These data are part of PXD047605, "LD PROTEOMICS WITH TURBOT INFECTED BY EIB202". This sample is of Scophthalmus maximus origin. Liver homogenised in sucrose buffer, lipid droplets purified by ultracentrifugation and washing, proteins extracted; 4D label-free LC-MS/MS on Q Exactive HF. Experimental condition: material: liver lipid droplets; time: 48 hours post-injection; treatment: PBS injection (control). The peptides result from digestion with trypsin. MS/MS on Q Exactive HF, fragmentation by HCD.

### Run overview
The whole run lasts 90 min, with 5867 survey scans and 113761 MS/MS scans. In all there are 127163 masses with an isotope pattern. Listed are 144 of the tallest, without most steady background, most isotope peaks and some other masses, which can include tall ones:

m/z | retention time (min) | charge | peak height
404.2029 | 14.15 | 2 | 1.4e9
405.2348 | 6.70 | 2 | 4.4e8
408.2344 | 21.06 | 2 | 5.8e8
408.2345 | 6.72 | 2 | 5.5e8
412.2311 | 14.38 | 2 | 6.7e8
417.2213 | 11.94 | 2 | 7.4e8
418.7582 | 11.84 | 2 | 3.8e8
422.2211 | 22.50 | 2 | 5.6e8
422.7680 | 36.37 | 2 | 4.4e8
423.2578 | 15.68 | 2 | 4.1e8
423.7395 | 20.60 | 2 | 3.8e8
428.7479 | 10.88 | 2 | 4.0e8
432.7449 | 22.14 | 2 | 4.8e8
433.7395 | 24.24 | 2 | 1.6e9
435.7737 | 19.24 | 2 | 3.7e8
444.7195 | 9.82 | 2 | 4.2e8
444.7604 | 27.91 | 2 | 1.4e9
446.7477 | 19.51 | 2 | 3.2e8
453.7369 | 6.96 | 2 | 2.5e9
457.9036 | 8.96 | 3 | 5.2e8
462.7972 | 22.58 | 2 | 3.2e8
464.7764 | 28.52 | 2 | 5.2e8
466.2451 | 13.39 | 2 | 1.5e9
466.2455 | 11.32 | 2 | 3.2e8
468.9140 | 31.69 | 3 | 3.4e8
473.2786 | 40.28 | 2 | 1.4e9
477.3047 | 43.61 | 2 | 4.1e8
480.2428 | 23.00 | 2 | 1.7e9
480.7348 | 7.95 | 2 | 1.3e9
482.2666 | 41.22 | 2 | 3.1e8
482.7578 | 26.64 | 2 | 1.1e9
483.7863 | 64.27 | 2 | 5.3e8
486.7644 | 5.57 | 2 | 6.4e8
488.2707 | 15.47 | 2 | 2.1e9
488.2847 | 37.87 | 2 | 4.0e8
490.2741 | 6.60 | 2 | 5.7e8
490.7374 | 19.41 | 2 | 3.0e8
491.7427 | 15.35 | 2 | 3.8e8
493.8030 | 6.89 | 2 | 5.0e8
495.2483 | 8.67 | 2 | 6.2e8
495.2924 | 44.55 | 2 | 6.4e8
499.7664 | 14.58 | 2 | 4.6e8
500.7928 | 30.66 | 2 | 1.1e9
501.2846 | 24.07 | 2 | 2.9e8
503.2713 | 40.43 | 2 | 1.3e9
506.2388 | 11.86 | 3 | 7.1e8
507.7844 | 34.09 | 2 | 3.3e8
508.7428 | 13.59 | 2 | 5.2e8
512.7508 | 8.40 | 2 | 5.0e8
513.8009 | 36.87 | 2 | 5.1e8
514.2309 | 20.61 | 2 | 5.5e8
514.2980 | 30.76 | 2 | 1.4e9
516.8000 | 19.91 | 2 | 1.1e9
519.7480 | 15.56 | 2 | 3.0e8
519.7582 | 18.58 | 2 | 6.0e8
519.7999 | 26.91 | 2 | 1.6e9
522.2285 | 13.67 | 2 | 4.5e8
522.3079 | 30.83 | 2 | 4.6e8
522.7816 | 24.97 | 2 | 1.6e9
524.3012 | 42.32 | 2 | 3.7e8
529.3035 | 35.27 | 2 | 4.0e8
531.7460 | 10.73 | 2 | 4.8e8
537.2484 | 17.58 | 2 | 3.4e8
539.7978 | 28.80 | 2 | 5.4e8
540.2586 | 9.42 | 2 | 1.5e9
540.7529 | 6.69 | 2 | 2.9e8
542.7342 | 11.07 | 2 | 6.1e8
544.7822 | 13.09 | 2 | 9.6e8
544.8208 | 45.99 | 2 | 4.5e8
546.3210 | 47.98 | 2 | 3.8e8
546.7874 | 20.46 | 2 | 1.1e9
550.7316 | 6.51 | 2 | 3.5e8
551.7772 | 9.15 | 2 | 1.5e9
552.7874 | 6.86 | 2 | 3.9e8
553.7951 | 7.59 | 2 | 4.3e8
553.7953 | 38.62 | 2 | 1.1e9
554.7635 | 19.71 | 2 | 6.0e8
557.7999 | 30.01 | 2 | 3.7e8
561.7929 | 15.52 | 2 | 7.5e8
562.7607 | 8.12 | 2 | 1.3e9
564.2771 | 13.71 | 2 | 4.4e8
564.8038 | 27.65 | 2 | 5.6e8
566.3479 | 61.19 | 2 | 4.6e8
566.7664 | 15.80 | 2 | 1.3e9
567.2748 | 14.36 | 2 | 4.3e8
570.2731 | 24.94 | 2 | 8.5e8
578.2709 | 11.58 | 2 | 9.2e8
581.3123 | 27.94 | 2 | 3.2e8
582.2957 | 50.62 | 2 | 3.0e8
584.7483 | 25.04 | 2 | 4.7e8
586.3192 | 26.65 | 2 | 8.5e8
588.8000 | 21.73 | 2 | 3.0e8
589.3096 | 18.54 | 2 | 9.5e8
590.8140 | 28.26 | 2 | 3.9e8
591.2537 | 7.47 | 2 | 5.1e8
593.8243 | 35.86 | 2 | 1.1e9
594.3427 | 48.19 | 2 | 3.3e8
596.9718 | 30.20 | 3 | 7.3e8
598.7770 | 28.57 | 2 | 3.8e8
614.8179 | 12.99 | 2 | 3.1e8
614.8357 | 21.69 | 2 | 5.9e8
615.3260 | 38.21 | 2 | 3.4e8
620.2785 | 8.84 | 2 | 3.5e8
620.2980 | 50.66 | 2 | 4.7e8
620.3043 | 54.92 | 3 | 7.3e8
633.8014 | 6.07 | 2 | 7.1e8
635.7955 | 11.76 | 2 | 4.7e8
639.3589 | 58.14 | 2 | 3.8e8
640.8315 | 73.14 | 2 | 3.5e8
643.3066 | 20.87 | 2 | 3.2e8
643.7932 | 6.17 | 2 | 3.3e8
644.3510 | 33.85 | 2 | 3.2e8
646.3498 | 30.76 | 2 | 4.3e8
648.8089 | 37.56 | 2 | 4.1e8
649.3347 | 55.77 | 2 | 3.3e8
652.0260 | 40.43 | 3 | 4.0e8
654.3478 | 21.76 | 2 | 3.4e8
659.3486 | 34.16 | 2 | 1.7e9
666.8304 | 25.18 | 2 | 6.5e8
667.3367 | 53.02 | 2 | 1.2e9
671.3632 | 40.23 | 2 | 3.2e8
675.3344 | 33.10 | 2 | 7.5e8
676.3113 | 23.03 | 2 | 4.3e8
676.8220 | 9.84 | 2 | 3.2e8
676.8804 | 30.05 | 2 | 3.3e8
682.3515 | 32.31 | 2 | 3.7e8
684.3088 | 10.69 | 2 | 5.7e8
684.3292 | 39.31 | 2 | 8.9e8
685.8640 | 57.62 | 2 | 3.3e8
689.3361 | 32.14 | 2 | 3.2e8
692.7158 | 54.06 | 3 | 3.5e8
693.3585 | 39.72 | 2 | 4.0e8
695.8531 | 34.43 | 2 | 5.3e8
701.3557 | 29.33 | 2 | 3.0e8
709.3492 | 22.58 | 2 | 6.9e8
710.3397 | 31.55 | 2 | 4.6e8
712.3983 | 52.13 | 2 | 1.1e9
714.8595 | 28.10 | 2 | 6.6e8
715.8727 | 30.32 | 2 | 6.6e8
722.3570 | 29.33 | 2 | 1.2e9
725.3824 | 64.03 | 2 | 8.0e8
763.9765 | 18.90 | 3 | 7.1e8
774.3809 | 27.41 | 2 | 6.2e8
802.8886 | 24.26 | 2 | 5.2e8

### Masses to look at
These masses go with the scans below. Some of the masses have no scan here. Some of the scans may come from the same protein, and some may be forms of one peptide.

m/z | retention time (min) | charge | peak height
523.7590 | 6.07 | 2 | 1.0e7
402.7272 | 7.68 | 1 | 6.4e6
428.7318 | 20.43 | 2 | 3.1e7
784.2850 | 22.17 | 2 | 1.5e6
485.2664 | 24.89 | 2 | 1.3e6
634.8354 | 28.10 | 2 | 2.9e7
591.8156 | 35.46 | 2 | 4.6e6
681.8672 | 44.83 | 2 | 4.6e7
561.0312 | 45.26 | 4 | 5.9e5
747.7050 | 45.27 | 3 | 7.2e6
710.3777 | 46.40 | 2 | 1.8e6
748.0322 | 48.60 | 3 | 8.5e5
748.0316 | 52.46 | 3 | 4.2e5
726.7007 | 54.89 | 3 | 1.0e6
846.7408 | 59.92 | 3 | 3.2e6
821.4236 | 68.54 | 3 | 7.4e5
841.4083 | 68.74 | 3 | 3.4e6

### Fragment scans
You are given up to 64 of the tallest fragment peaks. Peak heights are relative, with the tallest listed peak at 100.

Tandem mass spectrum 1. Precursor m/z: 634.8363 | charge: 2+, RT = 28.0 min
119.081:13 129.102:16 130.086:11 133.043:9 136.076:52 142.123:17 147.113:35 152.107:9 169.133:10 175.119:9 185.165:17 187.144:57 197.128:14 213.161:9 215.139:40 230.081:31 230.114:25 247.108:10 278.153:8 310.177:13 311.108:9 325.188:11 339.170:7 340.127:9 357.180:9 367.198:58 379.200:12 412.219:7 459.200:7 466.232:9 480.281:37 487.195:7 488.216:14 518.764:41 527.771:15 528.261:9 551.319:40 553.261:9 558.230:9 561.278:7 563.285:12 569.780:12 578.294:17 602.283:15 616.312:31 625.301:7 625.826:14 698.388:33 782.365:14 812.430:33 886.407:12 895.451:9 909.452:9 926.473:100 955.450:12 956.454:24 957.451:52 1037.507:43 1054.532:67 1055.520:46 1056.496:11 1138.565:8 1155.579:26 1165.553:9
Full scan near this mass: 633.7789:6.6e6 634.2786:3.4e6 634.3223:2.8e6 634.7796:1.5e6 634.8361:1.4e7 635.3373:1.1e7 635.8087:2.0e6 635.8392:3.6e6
Interpretation: LTQNNFALGYK [99%]
Ion assignments: 129.102 is y1-H2O, 130.086 is y1-NH3, 136.076 is Imm-Y, 147.113 is y1, 187.144 is a2, 197.128 is b2-H2O, 215.139 is b2, 230.114 is int. TQ, 310.177 is y2, 325.188 is b3-H2O, 367.198 is y3, 480.281 is y4, 527.771 is y9²⁺, 551.319 is y5, 569.780 is y10-NH3²⁺, 578.294 is y10²⁺, 625.826 is p-H2O²⁺, 698.388 is y6, 812.430 is y7, 909.452 is y8-NH3, 926.473 is y8, 1037.507 is y9-NH3, 1054.532 is y9, 1155.579 is y10

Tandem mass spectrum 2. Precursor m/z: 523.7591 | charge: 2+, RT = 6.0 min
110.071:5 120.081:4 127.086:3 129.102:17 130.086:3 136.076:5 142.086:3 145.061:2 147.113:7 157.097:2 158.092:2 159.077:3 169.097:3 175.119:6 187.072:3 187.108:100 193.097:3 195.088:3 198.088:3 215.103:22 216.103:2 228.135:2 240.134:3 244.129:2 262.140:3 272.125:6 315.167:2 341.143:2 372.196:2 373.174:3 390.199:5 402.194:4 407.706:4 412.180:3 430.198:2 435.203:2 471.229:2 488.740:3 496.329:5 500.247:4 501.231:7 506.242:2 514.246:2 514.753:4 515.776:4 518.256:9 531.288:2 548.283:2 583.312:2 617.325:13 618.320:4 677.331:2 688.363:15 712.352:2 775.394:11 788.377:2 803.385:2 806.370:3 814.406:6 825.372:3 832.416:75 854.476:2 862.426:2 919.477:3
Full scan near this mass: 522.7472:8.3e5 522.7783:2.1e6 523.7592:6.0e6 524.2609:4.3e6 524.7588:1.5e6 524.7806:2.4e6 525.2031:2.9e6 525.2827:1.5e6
Interpretation: DVGSAVQQDK [99%]
Ion assignments: 129.102 is y1-H2O, 130.086 is y1-NH3, 145.061 is int. GS, 147.113 is y1, 157.097 is int. VG, 159.077 is int. SA, 187.108 is a2, 215.103 is b2, 228.135 is int. VQ, 244.129 is a3, 262.140 is y2, 272.125 is b3, 315.167 is int. VGSA, 341.143 is b4-H2O, 373.174 is y3-NH3, 390.199 is y3, 407.706 is y8-H2O²⁺, 412.180 is b5-H2O, 430.198 is b5, 500.247 is y4-H2O, 501.231 is y4-NH3, 514.753 is p-H2O²⁺, 518.256 is y4, 617.325 is y5, 688.363 is y6, 775.394 is y7, 814.406 is y8-H2O, 832.416 is y8

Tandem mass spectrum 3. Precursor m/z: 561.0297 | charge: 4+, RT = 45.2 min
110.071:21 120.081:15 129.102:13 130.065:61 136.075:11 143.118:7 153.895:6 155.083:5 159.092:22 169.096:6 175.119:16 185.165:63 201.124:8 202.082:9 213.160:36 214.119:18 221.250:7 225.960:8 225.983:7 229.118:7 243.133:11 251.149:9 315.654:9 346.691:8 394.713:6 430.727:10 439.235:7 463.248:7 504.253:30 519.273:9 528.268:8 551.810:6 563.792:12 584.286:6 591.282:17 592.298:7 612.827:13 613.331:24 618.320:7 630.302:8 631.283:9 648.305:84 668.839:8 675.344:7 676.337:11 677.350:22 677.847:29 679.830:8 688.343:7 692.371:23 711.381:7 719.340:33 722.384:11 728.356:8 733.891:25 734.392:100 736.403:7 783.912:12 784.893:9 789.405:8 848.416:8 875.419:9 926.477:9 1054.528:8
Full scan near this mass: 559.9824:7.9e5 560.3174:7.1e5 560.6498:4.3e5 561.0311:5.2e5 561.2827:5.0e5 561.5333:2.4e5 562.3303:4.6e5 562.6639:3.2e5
Interpretation: VNSNLESAVHLAWTAGSNNTR [90%]
Ion assignments: 110.071 is Imm-H, 159.092 is Imm-W, 175.119 is y1, 214.119 is b2, 315.654 is y6-H2O²⁺, 504.253 is y4, 528.268 is b5, 591.282 is y5, 618.320 is b12²⁺, 630.302 is y6-H2O, 631.283 is y6-NH3, 648.305 is y6, 719.340 is y7, 848.416 is y16-H2O²⁺

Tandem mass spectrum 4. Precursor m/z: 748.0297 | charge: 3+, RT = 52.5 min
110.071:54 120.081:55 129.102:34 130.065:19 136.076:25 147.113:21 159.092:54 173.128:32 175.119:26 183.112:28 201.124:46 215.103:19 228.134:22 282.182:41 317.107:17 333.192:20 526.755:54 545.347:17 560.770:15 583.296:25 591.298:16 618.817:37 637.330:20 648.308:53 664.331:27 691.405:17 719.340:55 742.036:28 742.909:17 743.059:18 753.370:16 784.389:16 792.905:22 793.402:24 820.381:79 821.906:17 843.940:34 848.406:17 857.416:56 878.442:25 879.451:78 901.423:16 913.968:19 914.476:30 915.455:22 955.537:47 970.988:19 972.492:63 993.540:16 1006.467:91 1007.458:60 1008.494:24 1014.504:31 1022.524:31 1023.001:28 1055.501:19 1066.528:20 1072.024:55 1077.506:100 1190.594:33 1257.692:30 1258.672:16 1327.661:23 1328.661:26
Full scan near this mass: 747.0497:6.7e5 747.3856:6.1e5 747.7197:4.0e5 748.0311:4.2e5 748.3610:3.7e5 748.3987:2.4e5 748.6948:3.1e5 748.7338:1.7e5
Compared with scan 3, the neutral mass is about 0.98 Da heavier. The peaks in common include that scan's y1, y6 and y7. Moved by the same mass, divided by the ion's charge: scan 3's b2 to 215.103, b12²⁺ to 618.817.
Interpretation: VN[Deamidated]SNLESAVHLAWTAGSNNTR [98%]
Ion assignments: 110.071 is Imm-H, 159.092 is Imm-W, 175.119 is y1, 215.103 is b2, 228.134 is int. NL, 526.755 is b10²⁺, 583.296 is b11²⁺, 618.817 is b12²⁺, 648.308 is y6, 664.331 is y12²⁺, 719.340 is y7, 742.036 is p-H2O³⁺, 753.370 is b14-H2O²⁺, 784.389 is y15-NH3²⁺, 792.905 is y15²⁺, 793.402 is y15²⁺+i, 820.381 is y8, 848.406 is y16-H2O²⁺, 857.416 is y16²⁺, 913.968 is y17²⁺, 914.476 is y17²⁺+i, 915.455 is b9, 970.988 is y18²⁺, 1006.467 is y9, 1014.504 is y19²⁺, 1072.024 is y20²⁺, 1077.506 is y10, 1190.594 is y11, 1327.661 is y12, 1328.661 is y12+i

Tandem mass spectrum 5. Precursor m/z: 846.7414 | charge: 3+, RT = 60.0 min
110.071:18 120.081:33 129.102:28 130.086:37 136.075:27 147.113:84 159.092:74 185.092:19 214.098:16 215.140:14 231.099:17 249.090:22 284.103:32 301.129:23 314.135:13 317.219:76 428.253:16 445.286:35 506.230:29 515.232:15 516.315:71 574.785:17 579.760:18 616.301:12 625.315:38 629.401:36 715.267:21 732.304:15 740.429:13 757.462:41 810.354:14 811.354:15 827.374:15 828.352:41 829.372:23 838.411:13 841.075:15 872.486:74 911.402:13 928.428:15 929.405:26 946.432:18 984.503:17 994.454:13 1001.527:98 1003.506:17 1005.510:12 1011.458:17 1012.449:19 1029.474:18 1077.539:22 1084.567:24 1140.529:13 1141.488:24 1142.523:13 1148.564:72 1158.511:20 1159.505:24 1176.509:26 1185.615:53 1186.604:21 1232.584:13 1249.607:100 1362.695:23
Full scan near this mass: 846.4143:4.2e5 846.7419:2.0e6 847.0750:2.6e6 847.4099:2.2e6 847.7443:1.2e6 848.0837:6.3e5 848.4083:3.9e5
Interpretation: WNTDNTLTTEITM[Oxidation]EDQLAQGLK [99%]
Ion assignments: 129.102 is y1-H2O, 130.086 is y1-NH3, 147.113 is y1, 159.092 is Imm-W, 215.140 is int. TL, 231.099 is int. TE, 249.090 is int. TM[Oxidation], 284.103 is b2-NH3, 301.129 is b2, 317.219 is y3, 428.253 is y4-NH3, 516.315 is y5, 574.785 is y10²⁺, 616.301 is y11-H2O²⁺, 625.315 is y11²⁺, 629.401 is y6, 715.267 is b6-NH3, 732.304 is b6, 740.429 is y7-NH3, 757.462 is y7, 827.374 is b7-H2O, 828.352 is b7-NH3, 838.411 is y15-H2O²⁺, 841.075 is p-NH3³⁺, 872.486 is y8, 928.428 is b8-H2O, 929.405 is b8-NH3, 946.432 is b8, 984.503 is y9-NH3, 1001.527 is y9, 1029.474 is b9-H2O, 1084.567 is y10-CH4SO, 1148.564 is y10, 1158.511 is b10-H2O, 1159.505 is b10-NH3, 1176.509 is b10, 1185.615 is y11-CH4SO, 1232.584 is y11-NH3, 1249.607 is y11, 1362.695 is y12

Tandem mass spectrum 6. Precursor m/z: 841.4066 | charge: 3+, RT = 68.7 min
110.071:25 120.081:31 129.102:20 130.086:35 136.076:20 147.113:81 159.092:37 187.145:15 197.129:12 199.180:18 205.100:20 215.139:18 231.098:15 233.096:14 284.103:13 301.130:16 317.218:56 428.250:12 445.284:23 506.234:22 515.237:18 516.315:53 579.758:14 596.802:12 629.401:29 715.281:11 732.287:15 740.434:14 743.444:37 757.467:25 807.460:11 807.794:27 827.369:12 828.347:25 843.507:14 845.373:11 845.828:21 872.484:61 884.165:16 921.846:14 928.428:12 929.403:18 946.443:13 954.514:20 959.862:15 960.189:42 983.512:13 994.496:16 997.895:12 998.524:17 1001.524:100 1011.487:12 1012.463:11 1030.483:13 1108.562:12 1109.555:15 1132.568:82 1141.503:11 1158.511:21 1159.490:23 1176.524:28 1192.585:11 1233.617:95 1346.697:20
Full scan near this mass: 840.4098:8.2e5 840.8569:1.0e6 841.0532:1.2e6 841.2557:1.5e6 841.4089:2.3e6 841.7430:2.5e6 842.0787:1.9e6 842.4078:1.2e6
Relative to scan 5, the neutral mass is about 16.00 Da lighter. Shared peaks include that scan's b10, y1, y3, y5, y6, y7, y8 and y9. Shifted by that mass: scan 5's y10 to 1132.568, y11 to 1233.617, y12 to 1346.697.
Interpretation: WNTDNTLTTEITMEDQLAQGLK [99%]
Ion assignments: 129.102 is y1-H2O, 130.086 is y1-NH3, 147.113 is y1, 159.092 is Imm-W, 187.145 is int. TL-CO, 197.129 is int. TL-H2O, 205.100 is int. TM-CO, 215.139 is int. TL, 231.098 is int. TE, 233.096 is int. TM, 284.103 is b2-NH3, 301.130 is b2, 317.218 is y3, 428.250 is y4-NH3, 445.284 is y4, 516.315 is y5, 629.401 is y6, 715.281 is b6-NH3, 732.287 is b6, 740.434 is y7-NH3, 757.467 is y7, 827.369 is b7-H2O, 828.347 is b7-NH3, 845.373 is b7, 872.484 is y8, 928.428 is b8-H2O, 929.403 is b8-NH3, 946.443 is b8, 983.512 is y9-H2O, 994.496 is y18-H2O²⁺, 1001.524 is y9, 1132.568 is y10, 1158.511 is b10-H2O, 1159.490 is b10-NH3, 1176.524 is b10, 1233.617 is y11, 1346.697 is y12

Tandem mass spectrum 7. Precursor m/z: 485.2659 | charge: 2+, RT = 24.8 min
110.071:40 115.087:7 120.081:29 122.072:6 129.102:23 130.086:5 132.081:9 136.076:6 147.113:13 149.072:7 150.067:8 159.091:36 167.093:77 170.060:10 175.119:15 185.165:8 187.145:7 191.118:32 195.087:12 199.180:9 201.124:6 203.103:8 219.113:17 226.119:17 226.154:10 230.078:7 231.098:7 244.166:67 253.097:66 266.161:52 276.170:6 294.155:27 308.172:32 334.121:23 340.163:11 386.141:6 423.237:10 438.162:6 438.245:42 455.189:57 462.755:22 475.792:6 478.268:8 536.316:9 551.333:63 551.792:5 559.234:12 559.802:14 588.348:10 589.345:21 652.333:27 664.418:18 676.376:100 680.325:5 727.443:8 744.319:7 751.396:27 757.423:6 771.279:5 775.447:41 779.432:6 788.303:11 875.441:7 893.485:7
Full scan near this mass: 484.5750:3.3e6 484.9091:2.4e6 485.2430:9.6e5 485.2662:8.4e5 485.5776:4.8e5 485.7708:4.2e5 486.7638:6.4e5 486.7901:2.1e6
Interpretation: none found
Seems to contain ions of: WM[Oxidation]PQNDLLGHPK [z=3] - 147.113 is y1, 244.166 is y2, 334.121 is b2, 438.245 is y4, 551.333 is y5, 559.234 is b4, 664.418 is y6, 788.303 is b6, 893.485 is y8

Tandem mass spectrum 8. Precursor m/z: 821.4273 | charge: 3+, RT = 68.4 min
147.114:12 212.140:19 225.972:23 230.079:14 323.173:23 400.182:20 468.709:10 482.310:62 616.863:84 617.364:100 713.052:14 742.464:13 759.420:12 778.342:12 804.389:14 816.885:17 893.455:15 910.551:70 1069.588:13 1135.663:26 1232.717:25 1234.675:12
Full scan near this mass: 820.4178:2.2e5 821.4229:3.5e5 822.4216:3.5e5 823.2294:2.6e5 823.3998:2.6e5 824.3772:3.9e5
Interpretation: DNLGISVDNQSSPPQPAFIPPLR [90%]
Ion assignments: 230.079 is b2, 323.173 is int. PPQ, 400.182 is b4, 482.310 is y4, 616.863 is y11²⁺, 617.364 is y11²⁺+i, 742.464 is y6, 910.551 is y8, 1135.663 is y10, 1232.717 is y11

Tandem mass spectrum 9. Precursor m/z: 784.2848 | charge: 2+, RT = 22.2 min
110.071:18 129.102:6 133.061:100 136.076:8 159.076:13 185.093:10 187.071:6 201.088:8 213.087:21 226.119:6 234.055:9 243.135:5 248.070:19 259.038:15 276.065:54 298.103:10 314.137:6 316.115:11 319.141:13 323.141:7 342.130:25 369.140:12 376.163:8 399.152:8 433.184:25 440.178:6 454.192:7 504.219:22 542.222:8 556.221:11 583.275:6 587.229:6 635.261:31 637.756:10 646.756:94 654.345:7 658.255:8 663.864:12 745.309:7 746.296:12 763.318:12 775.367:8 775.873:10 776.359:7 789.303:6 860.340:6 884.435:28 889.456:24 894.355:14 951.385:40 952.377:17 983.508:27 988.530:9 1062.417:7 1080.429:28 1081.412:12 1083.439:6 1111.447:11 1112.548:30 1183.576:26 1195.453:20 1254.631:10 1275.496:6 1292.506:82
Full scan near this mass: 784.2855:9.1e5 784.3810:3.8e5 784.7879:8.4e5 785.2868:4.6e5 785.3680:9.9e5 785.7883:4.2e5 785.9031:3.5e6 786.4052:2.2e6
Interpretation: none found

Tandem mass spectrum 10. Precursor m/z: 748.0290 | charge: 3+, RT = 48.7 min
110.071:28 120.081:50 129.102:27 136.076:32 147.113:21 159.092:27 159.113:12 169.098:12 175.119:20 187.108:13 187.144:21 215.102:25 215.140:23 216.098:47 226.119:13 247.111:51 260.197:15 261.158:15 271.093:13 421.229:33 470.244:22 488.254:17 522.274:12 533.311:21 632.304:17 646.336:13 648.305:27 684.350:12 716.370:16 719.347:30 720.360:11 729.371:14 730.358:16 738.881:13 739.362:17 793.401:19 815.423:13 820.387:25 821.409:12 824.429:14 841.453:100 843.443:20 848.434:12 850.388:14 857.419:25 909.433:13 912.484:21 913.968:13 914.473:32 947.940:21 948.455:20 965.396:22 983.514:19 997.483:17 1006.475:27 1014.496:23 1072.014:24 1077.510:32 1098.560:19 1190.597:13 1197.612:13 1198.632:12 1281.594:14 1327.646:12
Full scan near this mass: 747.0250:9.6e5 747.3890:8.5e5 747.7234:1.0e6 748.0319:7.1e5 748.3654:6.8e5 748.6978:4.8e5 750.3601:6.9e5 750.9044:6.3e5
The same precursor as scan 4, but 4 min earlier. Shared peaks include that scan's y9, y10, y11, y12, y16²⁺, y17²⁺, y19²⁺ and y20²⁺.
Interpretation: VN[Deamidated]SNLESAVHLAWTAGSNNTR [98%]
Ion assignments: 110.071 is Imm-H, 159.092 is Imm-W, 175.119 is y1, 187.108 is a2, 215.102 is b2, 216.098 is int. AGS, 648.305 is y6, 719.347 is y7, 820.387 is y8, 857.419 is y16²⁺, 913.968 is y17²⁺, 1006.475 is y9, 1014.496 is y19²⁺, 1072.014 is y20²⁺, 1077.510 is y10, 1190.597 is y11, 1327.646 is y12

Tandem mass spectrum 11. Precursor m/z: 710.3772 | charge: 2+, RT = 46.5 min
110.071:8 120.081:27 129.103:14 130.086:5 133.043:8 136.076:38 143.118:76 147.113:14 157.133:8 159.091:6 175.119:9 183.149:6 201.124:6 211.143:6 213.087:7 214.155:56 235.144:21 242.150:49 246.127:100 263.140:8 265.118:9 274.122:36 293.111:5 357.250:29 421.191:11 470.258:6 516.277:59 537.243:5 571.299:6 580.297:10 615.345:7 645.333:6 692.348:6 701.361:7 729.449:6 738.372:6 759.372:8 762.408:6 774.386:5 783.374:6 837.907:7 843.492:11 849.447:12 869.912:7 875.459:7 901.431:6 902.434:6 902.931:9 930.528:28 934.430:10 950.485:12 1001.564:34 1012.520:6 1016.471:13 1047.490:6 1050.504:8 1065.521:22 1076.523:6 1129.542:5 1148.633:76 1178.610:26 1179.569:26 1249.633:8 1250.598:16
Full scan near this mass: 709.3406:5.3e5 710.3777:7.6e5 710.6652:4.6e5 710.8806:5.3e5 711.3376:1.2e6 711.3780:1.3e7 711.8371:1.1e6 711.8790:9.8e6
Interpretation: [Carbamidomethyl]-LALDTSFVPNTGK [80%]
Ion assignments: 120.081 is Imm-F, 129.103 is y1-H2O, 130.086 is y1-NH3, 143.118 is a1, 147.113 is y1, 214.155 is a2, 242.150 is b2, 470.258 is b4, 516.277 is y5, 571.299 is b5, 615.345 is y6, 701.361 is p-H2O²⁺, 762.408 is y7, 849.447 is y8, 950.485 is y9, 1047.490 is y10-H2O, 1065.521 is y10, 1178.610 is y11, 1249.633 is y12

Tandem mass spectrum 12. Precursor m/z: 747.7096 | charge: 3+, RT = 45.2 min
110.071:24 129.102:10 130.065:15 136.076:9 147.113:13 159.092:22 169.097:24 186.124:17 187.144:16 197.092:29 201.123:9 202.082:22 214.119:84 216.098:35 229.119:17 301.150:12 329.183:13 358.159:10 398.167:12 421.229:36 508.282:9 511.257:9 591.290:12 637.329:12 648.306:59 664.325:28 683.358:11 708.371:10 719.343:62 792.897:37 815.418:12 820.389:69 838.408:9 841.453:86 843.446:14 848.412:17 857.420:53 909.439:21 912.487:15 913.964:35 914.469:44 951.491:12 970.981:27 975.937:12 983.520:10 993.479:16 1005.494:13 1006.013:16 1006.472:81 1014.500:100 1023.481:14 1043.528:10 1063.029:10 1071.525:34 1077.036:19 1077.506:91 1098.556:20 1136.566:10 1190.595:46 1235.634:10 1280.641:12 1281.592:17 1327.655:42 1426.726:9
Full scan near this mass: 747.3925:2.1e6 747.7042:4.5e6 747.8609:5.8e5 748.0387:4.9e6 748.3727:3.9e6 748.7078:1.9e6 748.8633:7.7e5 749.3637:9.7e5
Same neutral mass as scan 3, in a different charge state and at about the same time. The peaks in common include scan 3's b2, y5, y6 and y7.
Interpretation: VNSNLESAVHLAWTAGSNNTR [90%]
Ion assignments: 110.071 is Imm-H, 159.092 is Imm-W, 186.124 is a2, 197.092 is b2-NH3, 202.082 is int. NS, 214.119 is b2, 301.150 is b3, 398.167 is b4-NH3, 511.257 is b5-NH3, 591.290 is y5, 648.306 is y6, 664.325 is y12²⁺, 719.343 is y7, 792.897 is y15²⁺, 820.389 is y8, 848.412 is y16-H2O²⁺, 857.420 is y16²⁺, 913.964 is y17²⁺, 914.469 is b9, 970.981 is y18²⁺, 1005.494 is y19-H2O²⁺, 1006.472 is y9, 1014.500 is y19²⁺, 1071.525 is y20²⁺, 1077.506 is y10, 1190.595 is y11, 1235.634 is b12, 1327.655 is y12, 1426.726 is y13
Further peaks fit a co-eluting peptide: SQLTGTINVEVDAAPQQNLNK [z=3] - 147.113 is y1, 216.098 is b2, 329.183 is b3, 841.453 is y7, 912.487 is y8, 1098.556 is y10

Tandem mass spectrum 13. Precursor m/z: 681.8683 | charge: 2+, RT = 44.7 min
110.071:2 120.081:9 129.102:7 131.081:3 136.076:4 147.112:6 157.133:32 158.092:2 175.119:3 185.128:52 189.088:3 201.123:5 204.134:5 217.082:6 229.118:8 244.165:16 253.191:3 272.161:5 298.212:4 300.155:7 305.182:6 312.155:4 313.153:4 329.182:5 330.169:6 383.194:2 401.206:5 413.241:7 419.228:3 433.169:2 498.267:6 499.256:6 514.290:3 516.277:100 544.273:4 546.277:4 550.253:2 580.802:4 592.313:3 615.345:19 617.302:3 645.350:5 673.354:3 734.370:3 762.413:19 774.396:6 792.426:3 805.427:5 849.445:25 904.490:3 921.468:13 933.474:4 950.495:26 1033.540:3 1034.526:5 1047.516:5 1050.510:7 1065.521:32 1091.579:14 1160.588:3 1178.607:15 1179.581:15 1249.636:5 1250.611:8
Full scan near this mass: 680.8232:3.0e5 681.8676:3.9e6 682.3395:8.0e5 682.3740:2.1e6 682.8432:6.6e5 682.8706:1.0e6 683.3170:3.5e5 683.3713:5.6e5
Interpretation: LALDTSFVPNTGK [99%]
Ion assignments: 120.081 is Imm-F, 129.102 is y1-H2O, 147.112 is y1, 157.133 is a2, 185.128 is b2, 189.088 is int. TS, 201.123 is int. LD-CO, 204.134 is y2, 217.082 is int. DT, 229.118 is int. LD, 298.212 is b3, 300.155 is int. ALD, 305.182 is y3, 312.155 is int. LDT-H2O, 313.153 is int. PNT, 330.169 is int. LDT, 401.206 is int. ALDT, 413.241 is b4, 419.228 is y4, 498.267 is y5-H2O, 499.256 is y5-NH3, 514.290 is b5, 516.277 is y5, 580.802 is y11-H2O²⁺, 615.345 is y6, 673.354 is p-NH3²⁺, 762.413 is y7, 849.445 is y8, 933.474 is y9-NH3, 950.495 is y9, 1047.516 is y10-H2O, 1065.521 is y10, 1160.588 is y11-H2O, 1178.607 is y11, 1249.636 is y12

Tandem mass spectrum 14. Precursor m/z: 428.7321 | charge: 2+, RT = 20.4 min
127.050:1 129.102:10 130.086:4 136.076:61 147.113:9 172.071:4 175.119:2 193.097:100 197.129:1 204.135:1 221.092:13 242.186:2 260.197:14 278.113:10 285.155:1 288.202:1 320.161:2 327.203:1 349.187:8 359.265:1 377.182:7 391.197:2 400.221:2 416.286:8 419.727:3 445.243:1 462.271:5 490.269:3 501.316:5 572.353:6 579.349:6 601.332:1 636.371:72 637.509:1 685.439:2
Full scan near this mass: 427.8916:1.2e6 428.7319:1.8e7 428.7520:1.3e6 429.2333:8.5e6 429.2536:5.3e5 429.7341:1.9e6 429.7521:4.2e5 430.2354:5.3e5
Interpretation: GYGYGVLK [99%]
Ion assignments: 129.102 is y1-H2O, 130.086 is y1-NH3, 136.076 is Imm-Y, 147.113 is y1, 193.097 is a2, 221.092 is b2, 242.186 is y2-H2O, 260.197 is y2, 278.113 is b3, 320.161 is int. YGV, 359.265 is y3, 377.182 is int. GYGV, 400.221 is y7²⁺, 416.286 is y4, 419.727 is p-H2O²⁺, 579.349 is y5, 636.371 is y6

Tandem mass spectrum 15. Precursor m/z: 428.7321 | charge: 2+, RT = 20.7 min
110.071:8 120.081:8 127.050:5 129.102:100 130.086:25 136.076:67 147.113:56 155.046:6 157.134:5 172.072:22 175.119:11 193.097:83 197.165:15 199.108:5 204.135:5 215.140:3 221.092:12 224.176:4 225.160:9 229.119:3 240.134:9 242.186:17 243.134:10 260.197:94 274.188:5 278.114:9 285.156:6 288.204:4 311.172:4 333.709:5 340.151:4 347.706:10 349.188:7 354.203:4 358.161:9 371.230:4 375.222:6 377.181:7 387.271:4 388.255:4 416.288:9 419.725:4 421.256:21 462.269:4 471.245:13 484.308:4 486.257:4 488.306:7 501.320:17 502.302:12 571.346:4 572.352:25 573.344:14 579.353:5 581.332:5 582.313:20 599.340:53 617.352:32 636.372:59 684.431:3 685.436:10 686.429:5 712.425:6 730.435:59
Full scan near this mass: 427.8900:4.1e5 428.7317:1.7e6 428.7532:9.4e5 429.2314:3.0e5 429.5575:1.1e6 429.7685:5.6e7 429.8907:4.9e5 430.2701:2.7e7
Same precursor as scan 14 and at about the same time. The peaks in common include scan 14's b2, b3, y1, y2, y4, y5 and y6.
Interpretation: GYGYGVLK [95%]
Ion assignments: 129.102 is y1-H2O, 130.086 is y1-NH3, 136.076 is Imm-Y, 147.113 is y1, 193.097 is a2, 221.092 is b2, 242.186 is y2-H2O, 260.197 is y2, 278.114 is b3, 377.181 is int. GYGV, 416.288 is y4, 419.725 is p-H2O²⁺, 579.353 is y5, 636.372 is y6

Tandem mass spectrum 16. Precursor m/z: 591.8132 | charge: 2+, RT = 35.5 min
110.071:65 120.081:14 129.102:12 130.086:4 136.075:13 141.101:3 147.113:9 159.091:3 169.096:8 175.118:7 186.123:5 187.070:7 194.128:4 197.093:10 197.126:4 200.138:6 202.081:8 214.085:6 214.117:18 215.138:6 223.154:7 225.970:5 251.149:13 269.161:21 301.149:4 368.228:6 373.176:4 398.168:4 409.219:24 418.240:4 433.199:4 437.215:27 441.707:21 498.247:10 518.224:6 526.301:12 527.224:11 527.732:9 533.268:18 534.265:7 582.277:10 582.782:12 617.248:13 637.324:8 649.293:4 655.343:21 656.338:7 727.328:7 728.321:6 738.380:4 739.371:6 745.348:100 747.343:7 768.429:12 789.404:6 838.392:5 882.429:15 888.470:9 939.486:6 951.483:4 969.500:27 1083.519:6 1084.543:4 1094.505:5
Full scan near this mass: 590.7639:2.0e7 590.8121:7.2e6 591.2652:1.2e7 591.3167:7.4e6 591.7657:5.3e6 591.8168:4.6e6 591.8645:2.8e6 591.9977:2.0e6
Compared with scan 12, this peptide measures about 1058.50 Da lighter. Shared peaks include that scan's b2 and b3. Shifted by that mass: that scan's y12 to 269.161 (y2 here), y13 to 368.228 (y3 here).
Interpretation: VNSNLESAVHL [99%]
Ion assignments: 110.071 is Imm-H, 186.123 is a2, 197.093 is b2-NH3, 214.117 is b2, 251.149 is y2-H2O, 269.161 is y2, 301.149 is b3, 368.228 is y3, 398.168 is b4-NH3, 526.301 is y5, 533.268 is y10-H2O²⁺, 637.324 is y6-H2O, 655.343 is y6, 727.328 is b7-NH3, 768.429 is y7, 951.483 is y9-H2O, 969.500 is y9

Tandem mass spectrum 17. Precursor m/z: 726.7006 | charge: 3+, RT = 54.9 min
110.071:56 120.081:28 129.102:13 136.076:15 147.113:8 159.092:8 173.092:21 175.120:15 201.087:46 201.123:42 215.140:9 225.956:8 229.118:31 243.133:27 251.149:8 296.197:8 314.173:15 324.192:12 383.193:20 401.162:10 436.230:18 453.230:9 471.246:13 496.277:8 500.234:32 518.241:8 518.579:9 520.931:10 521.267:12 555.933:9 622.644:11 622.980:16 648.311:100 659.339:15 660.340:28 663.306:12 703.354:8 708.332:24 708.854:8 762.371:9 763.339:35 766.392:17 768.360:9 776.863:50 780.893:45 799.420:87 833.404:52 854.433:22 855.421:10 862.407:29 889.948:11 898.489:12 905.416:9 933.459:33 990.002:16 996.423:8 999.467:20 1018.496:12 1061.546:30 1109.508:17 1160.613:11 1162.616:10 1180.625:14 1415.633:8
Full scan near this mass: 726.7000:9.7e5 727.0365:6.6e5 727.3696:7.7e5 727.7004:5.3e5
Interpretation: EVLEFPSSEVYVPHNIYR [90%]
Ion assignments: 110.071 is Imm-H, 120.081 is Imm-F, 136.076 is Imm-Y, 175.120 is y1, 201.123 is a2, 229.118 is b2, 324.192 is b3-H2O, 453.230 is b4-H2O, 471.246 is b4, 500.234 is int. PSSEV, 780.893 is y13²⁺, 799.420 is y6, 854.433 is y14²⁺, 855.421 is b15-H2O²⁺, 898.489 is y7, 1061.546 is y8, 1160.613 is y9

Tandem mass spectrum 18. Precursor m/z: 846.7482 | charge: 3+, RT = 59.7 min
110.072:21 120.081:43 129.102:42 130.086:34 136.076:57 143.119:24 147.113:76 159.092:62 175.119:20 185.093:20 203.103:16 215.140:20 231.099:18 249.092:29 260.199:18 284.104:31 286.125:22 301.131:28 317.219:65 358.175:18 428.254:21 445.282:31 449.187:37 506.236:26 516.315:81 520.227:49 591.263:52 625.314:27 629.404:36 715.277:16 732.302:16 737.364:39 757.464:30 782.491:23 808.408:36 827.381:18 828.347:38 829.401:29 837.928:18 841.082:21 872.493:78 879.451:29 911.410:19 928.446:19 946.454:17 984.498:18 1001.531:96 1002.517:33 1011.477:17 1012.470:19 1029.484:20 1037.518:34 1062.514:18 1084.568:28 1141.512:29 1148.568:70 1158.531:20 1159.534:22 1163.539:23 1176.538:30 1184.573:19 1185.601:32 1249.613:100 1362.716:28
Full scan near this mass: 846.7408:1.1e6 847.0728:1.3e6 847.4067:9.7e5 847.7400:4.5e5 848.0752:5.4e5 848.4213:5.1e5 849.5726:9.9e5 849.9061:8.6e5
The same precursor as scan 5 and at about the same time. Recurring here: that scan's y6, y7, y8, y9, y10, y11, y11²⁺ and y12.
Interpretation: WNTDNTLTTEITM[Oxidation]EDQLAQGLK [90%]
Ion assignments: 129.102 is y1-H2O, 130.086 is y1-NH3, 147.113 is y1, 159.092 is Imm-W, 185.093 is int. TT-H2O, 203.103 is int. TT, 215.140 is int. TL, 231.099 is int. TE, 249.092 is int. TM[Oxidation], 260.199 is y2, 284.104 is b2-NH3, 301.131 is b2, 317.219 is y3, 428.254 is y4-NH3, 445.282 is y4, 516.315 is y5, 625.314 is y11²⁺, 629.404 is y6, 715.277 is b6-NH3, 732.302 is b6, 737.364 is y13-H2O²⁺, 757.464 is y7, 827.381 is b7-H2O, 828.347 is b7-NH3, 841.082 is p-NH3³⁺, 872.493 is y8, 984.498 is y9-NH3, 1001.531 is y9, 1002.517 is y18-H2O²⁺, 1029.484 is b9-H2O, 1084.568 is y10-CH4SO, 1148.568 is y10, 1158.531 is b10-H2O, 1159.534 is b10-H2O+i, 1176.538 is b10, 1249.613 is y11, 1362.716 is y12

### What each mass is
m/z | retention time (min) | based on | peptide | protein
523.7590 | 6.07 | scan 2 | DVGSAVQQDK | vdac3
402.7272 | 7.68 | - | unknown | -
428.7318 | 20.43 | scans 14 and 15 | GYGYGVLK | vdac3
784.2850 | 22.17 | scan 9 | unknown | -
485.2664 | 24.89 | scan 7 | unknown | -
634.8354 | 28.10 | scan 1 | LTQNNFALGYK | vdac3
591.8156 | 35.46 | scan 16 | VNSNLESAVHL | vdac3
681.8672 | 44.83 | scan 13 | LALDTSFVPNTGK | vdac3
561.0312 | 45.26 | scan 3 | VNSNLESAVHLAWTAGSNNTR | vdac3
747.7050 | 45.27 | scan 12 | VNSNLESAVHLAWTAGSNNTR | vdac3
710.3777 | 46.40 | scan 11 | [Carbamidomethyl]-LALDTSFVPNTGK (uncertain) | vdac3, if the peptide is right
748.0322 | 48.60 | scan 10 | VN[Deamidated]SNLESAVHLAWTAGSNNTR | vdac3
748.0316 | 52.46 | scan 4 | VN[Deamidated]SNLESAVHLAWTAGSNNTR | vdac3
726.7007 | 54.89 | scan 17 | EVLEFPSSEVYVPHNIYR | a variant or close relative of DOCK7
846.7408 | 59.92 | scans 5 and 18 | WNTDNTLTTEITM[Oxidation]EDQLAQGLK | vdac3
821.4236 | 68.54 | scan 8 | DNLGISVDNQSSPPQPAFIPPLR | Putative ral GTPase-activating protein subunit alpha-2 (A0A2U9CPX0)
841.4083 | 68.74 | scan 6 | WNTDNTLTTEITMEDQLAQGLK | vdac3

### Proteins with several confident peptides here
- Scans 1, 2, 3, 4, 5, 6, 10, 12, 13, 14, 15, 16 and 18: 7 peptides of Non-selective voltage-gated ion channel VDAC3 (vdac3, A0A2U9BT80). These scans cover residues 5-14, 61-68, 115-149, 204-214 and 238-258 of its 323 residues. Scan 11 may belong here too.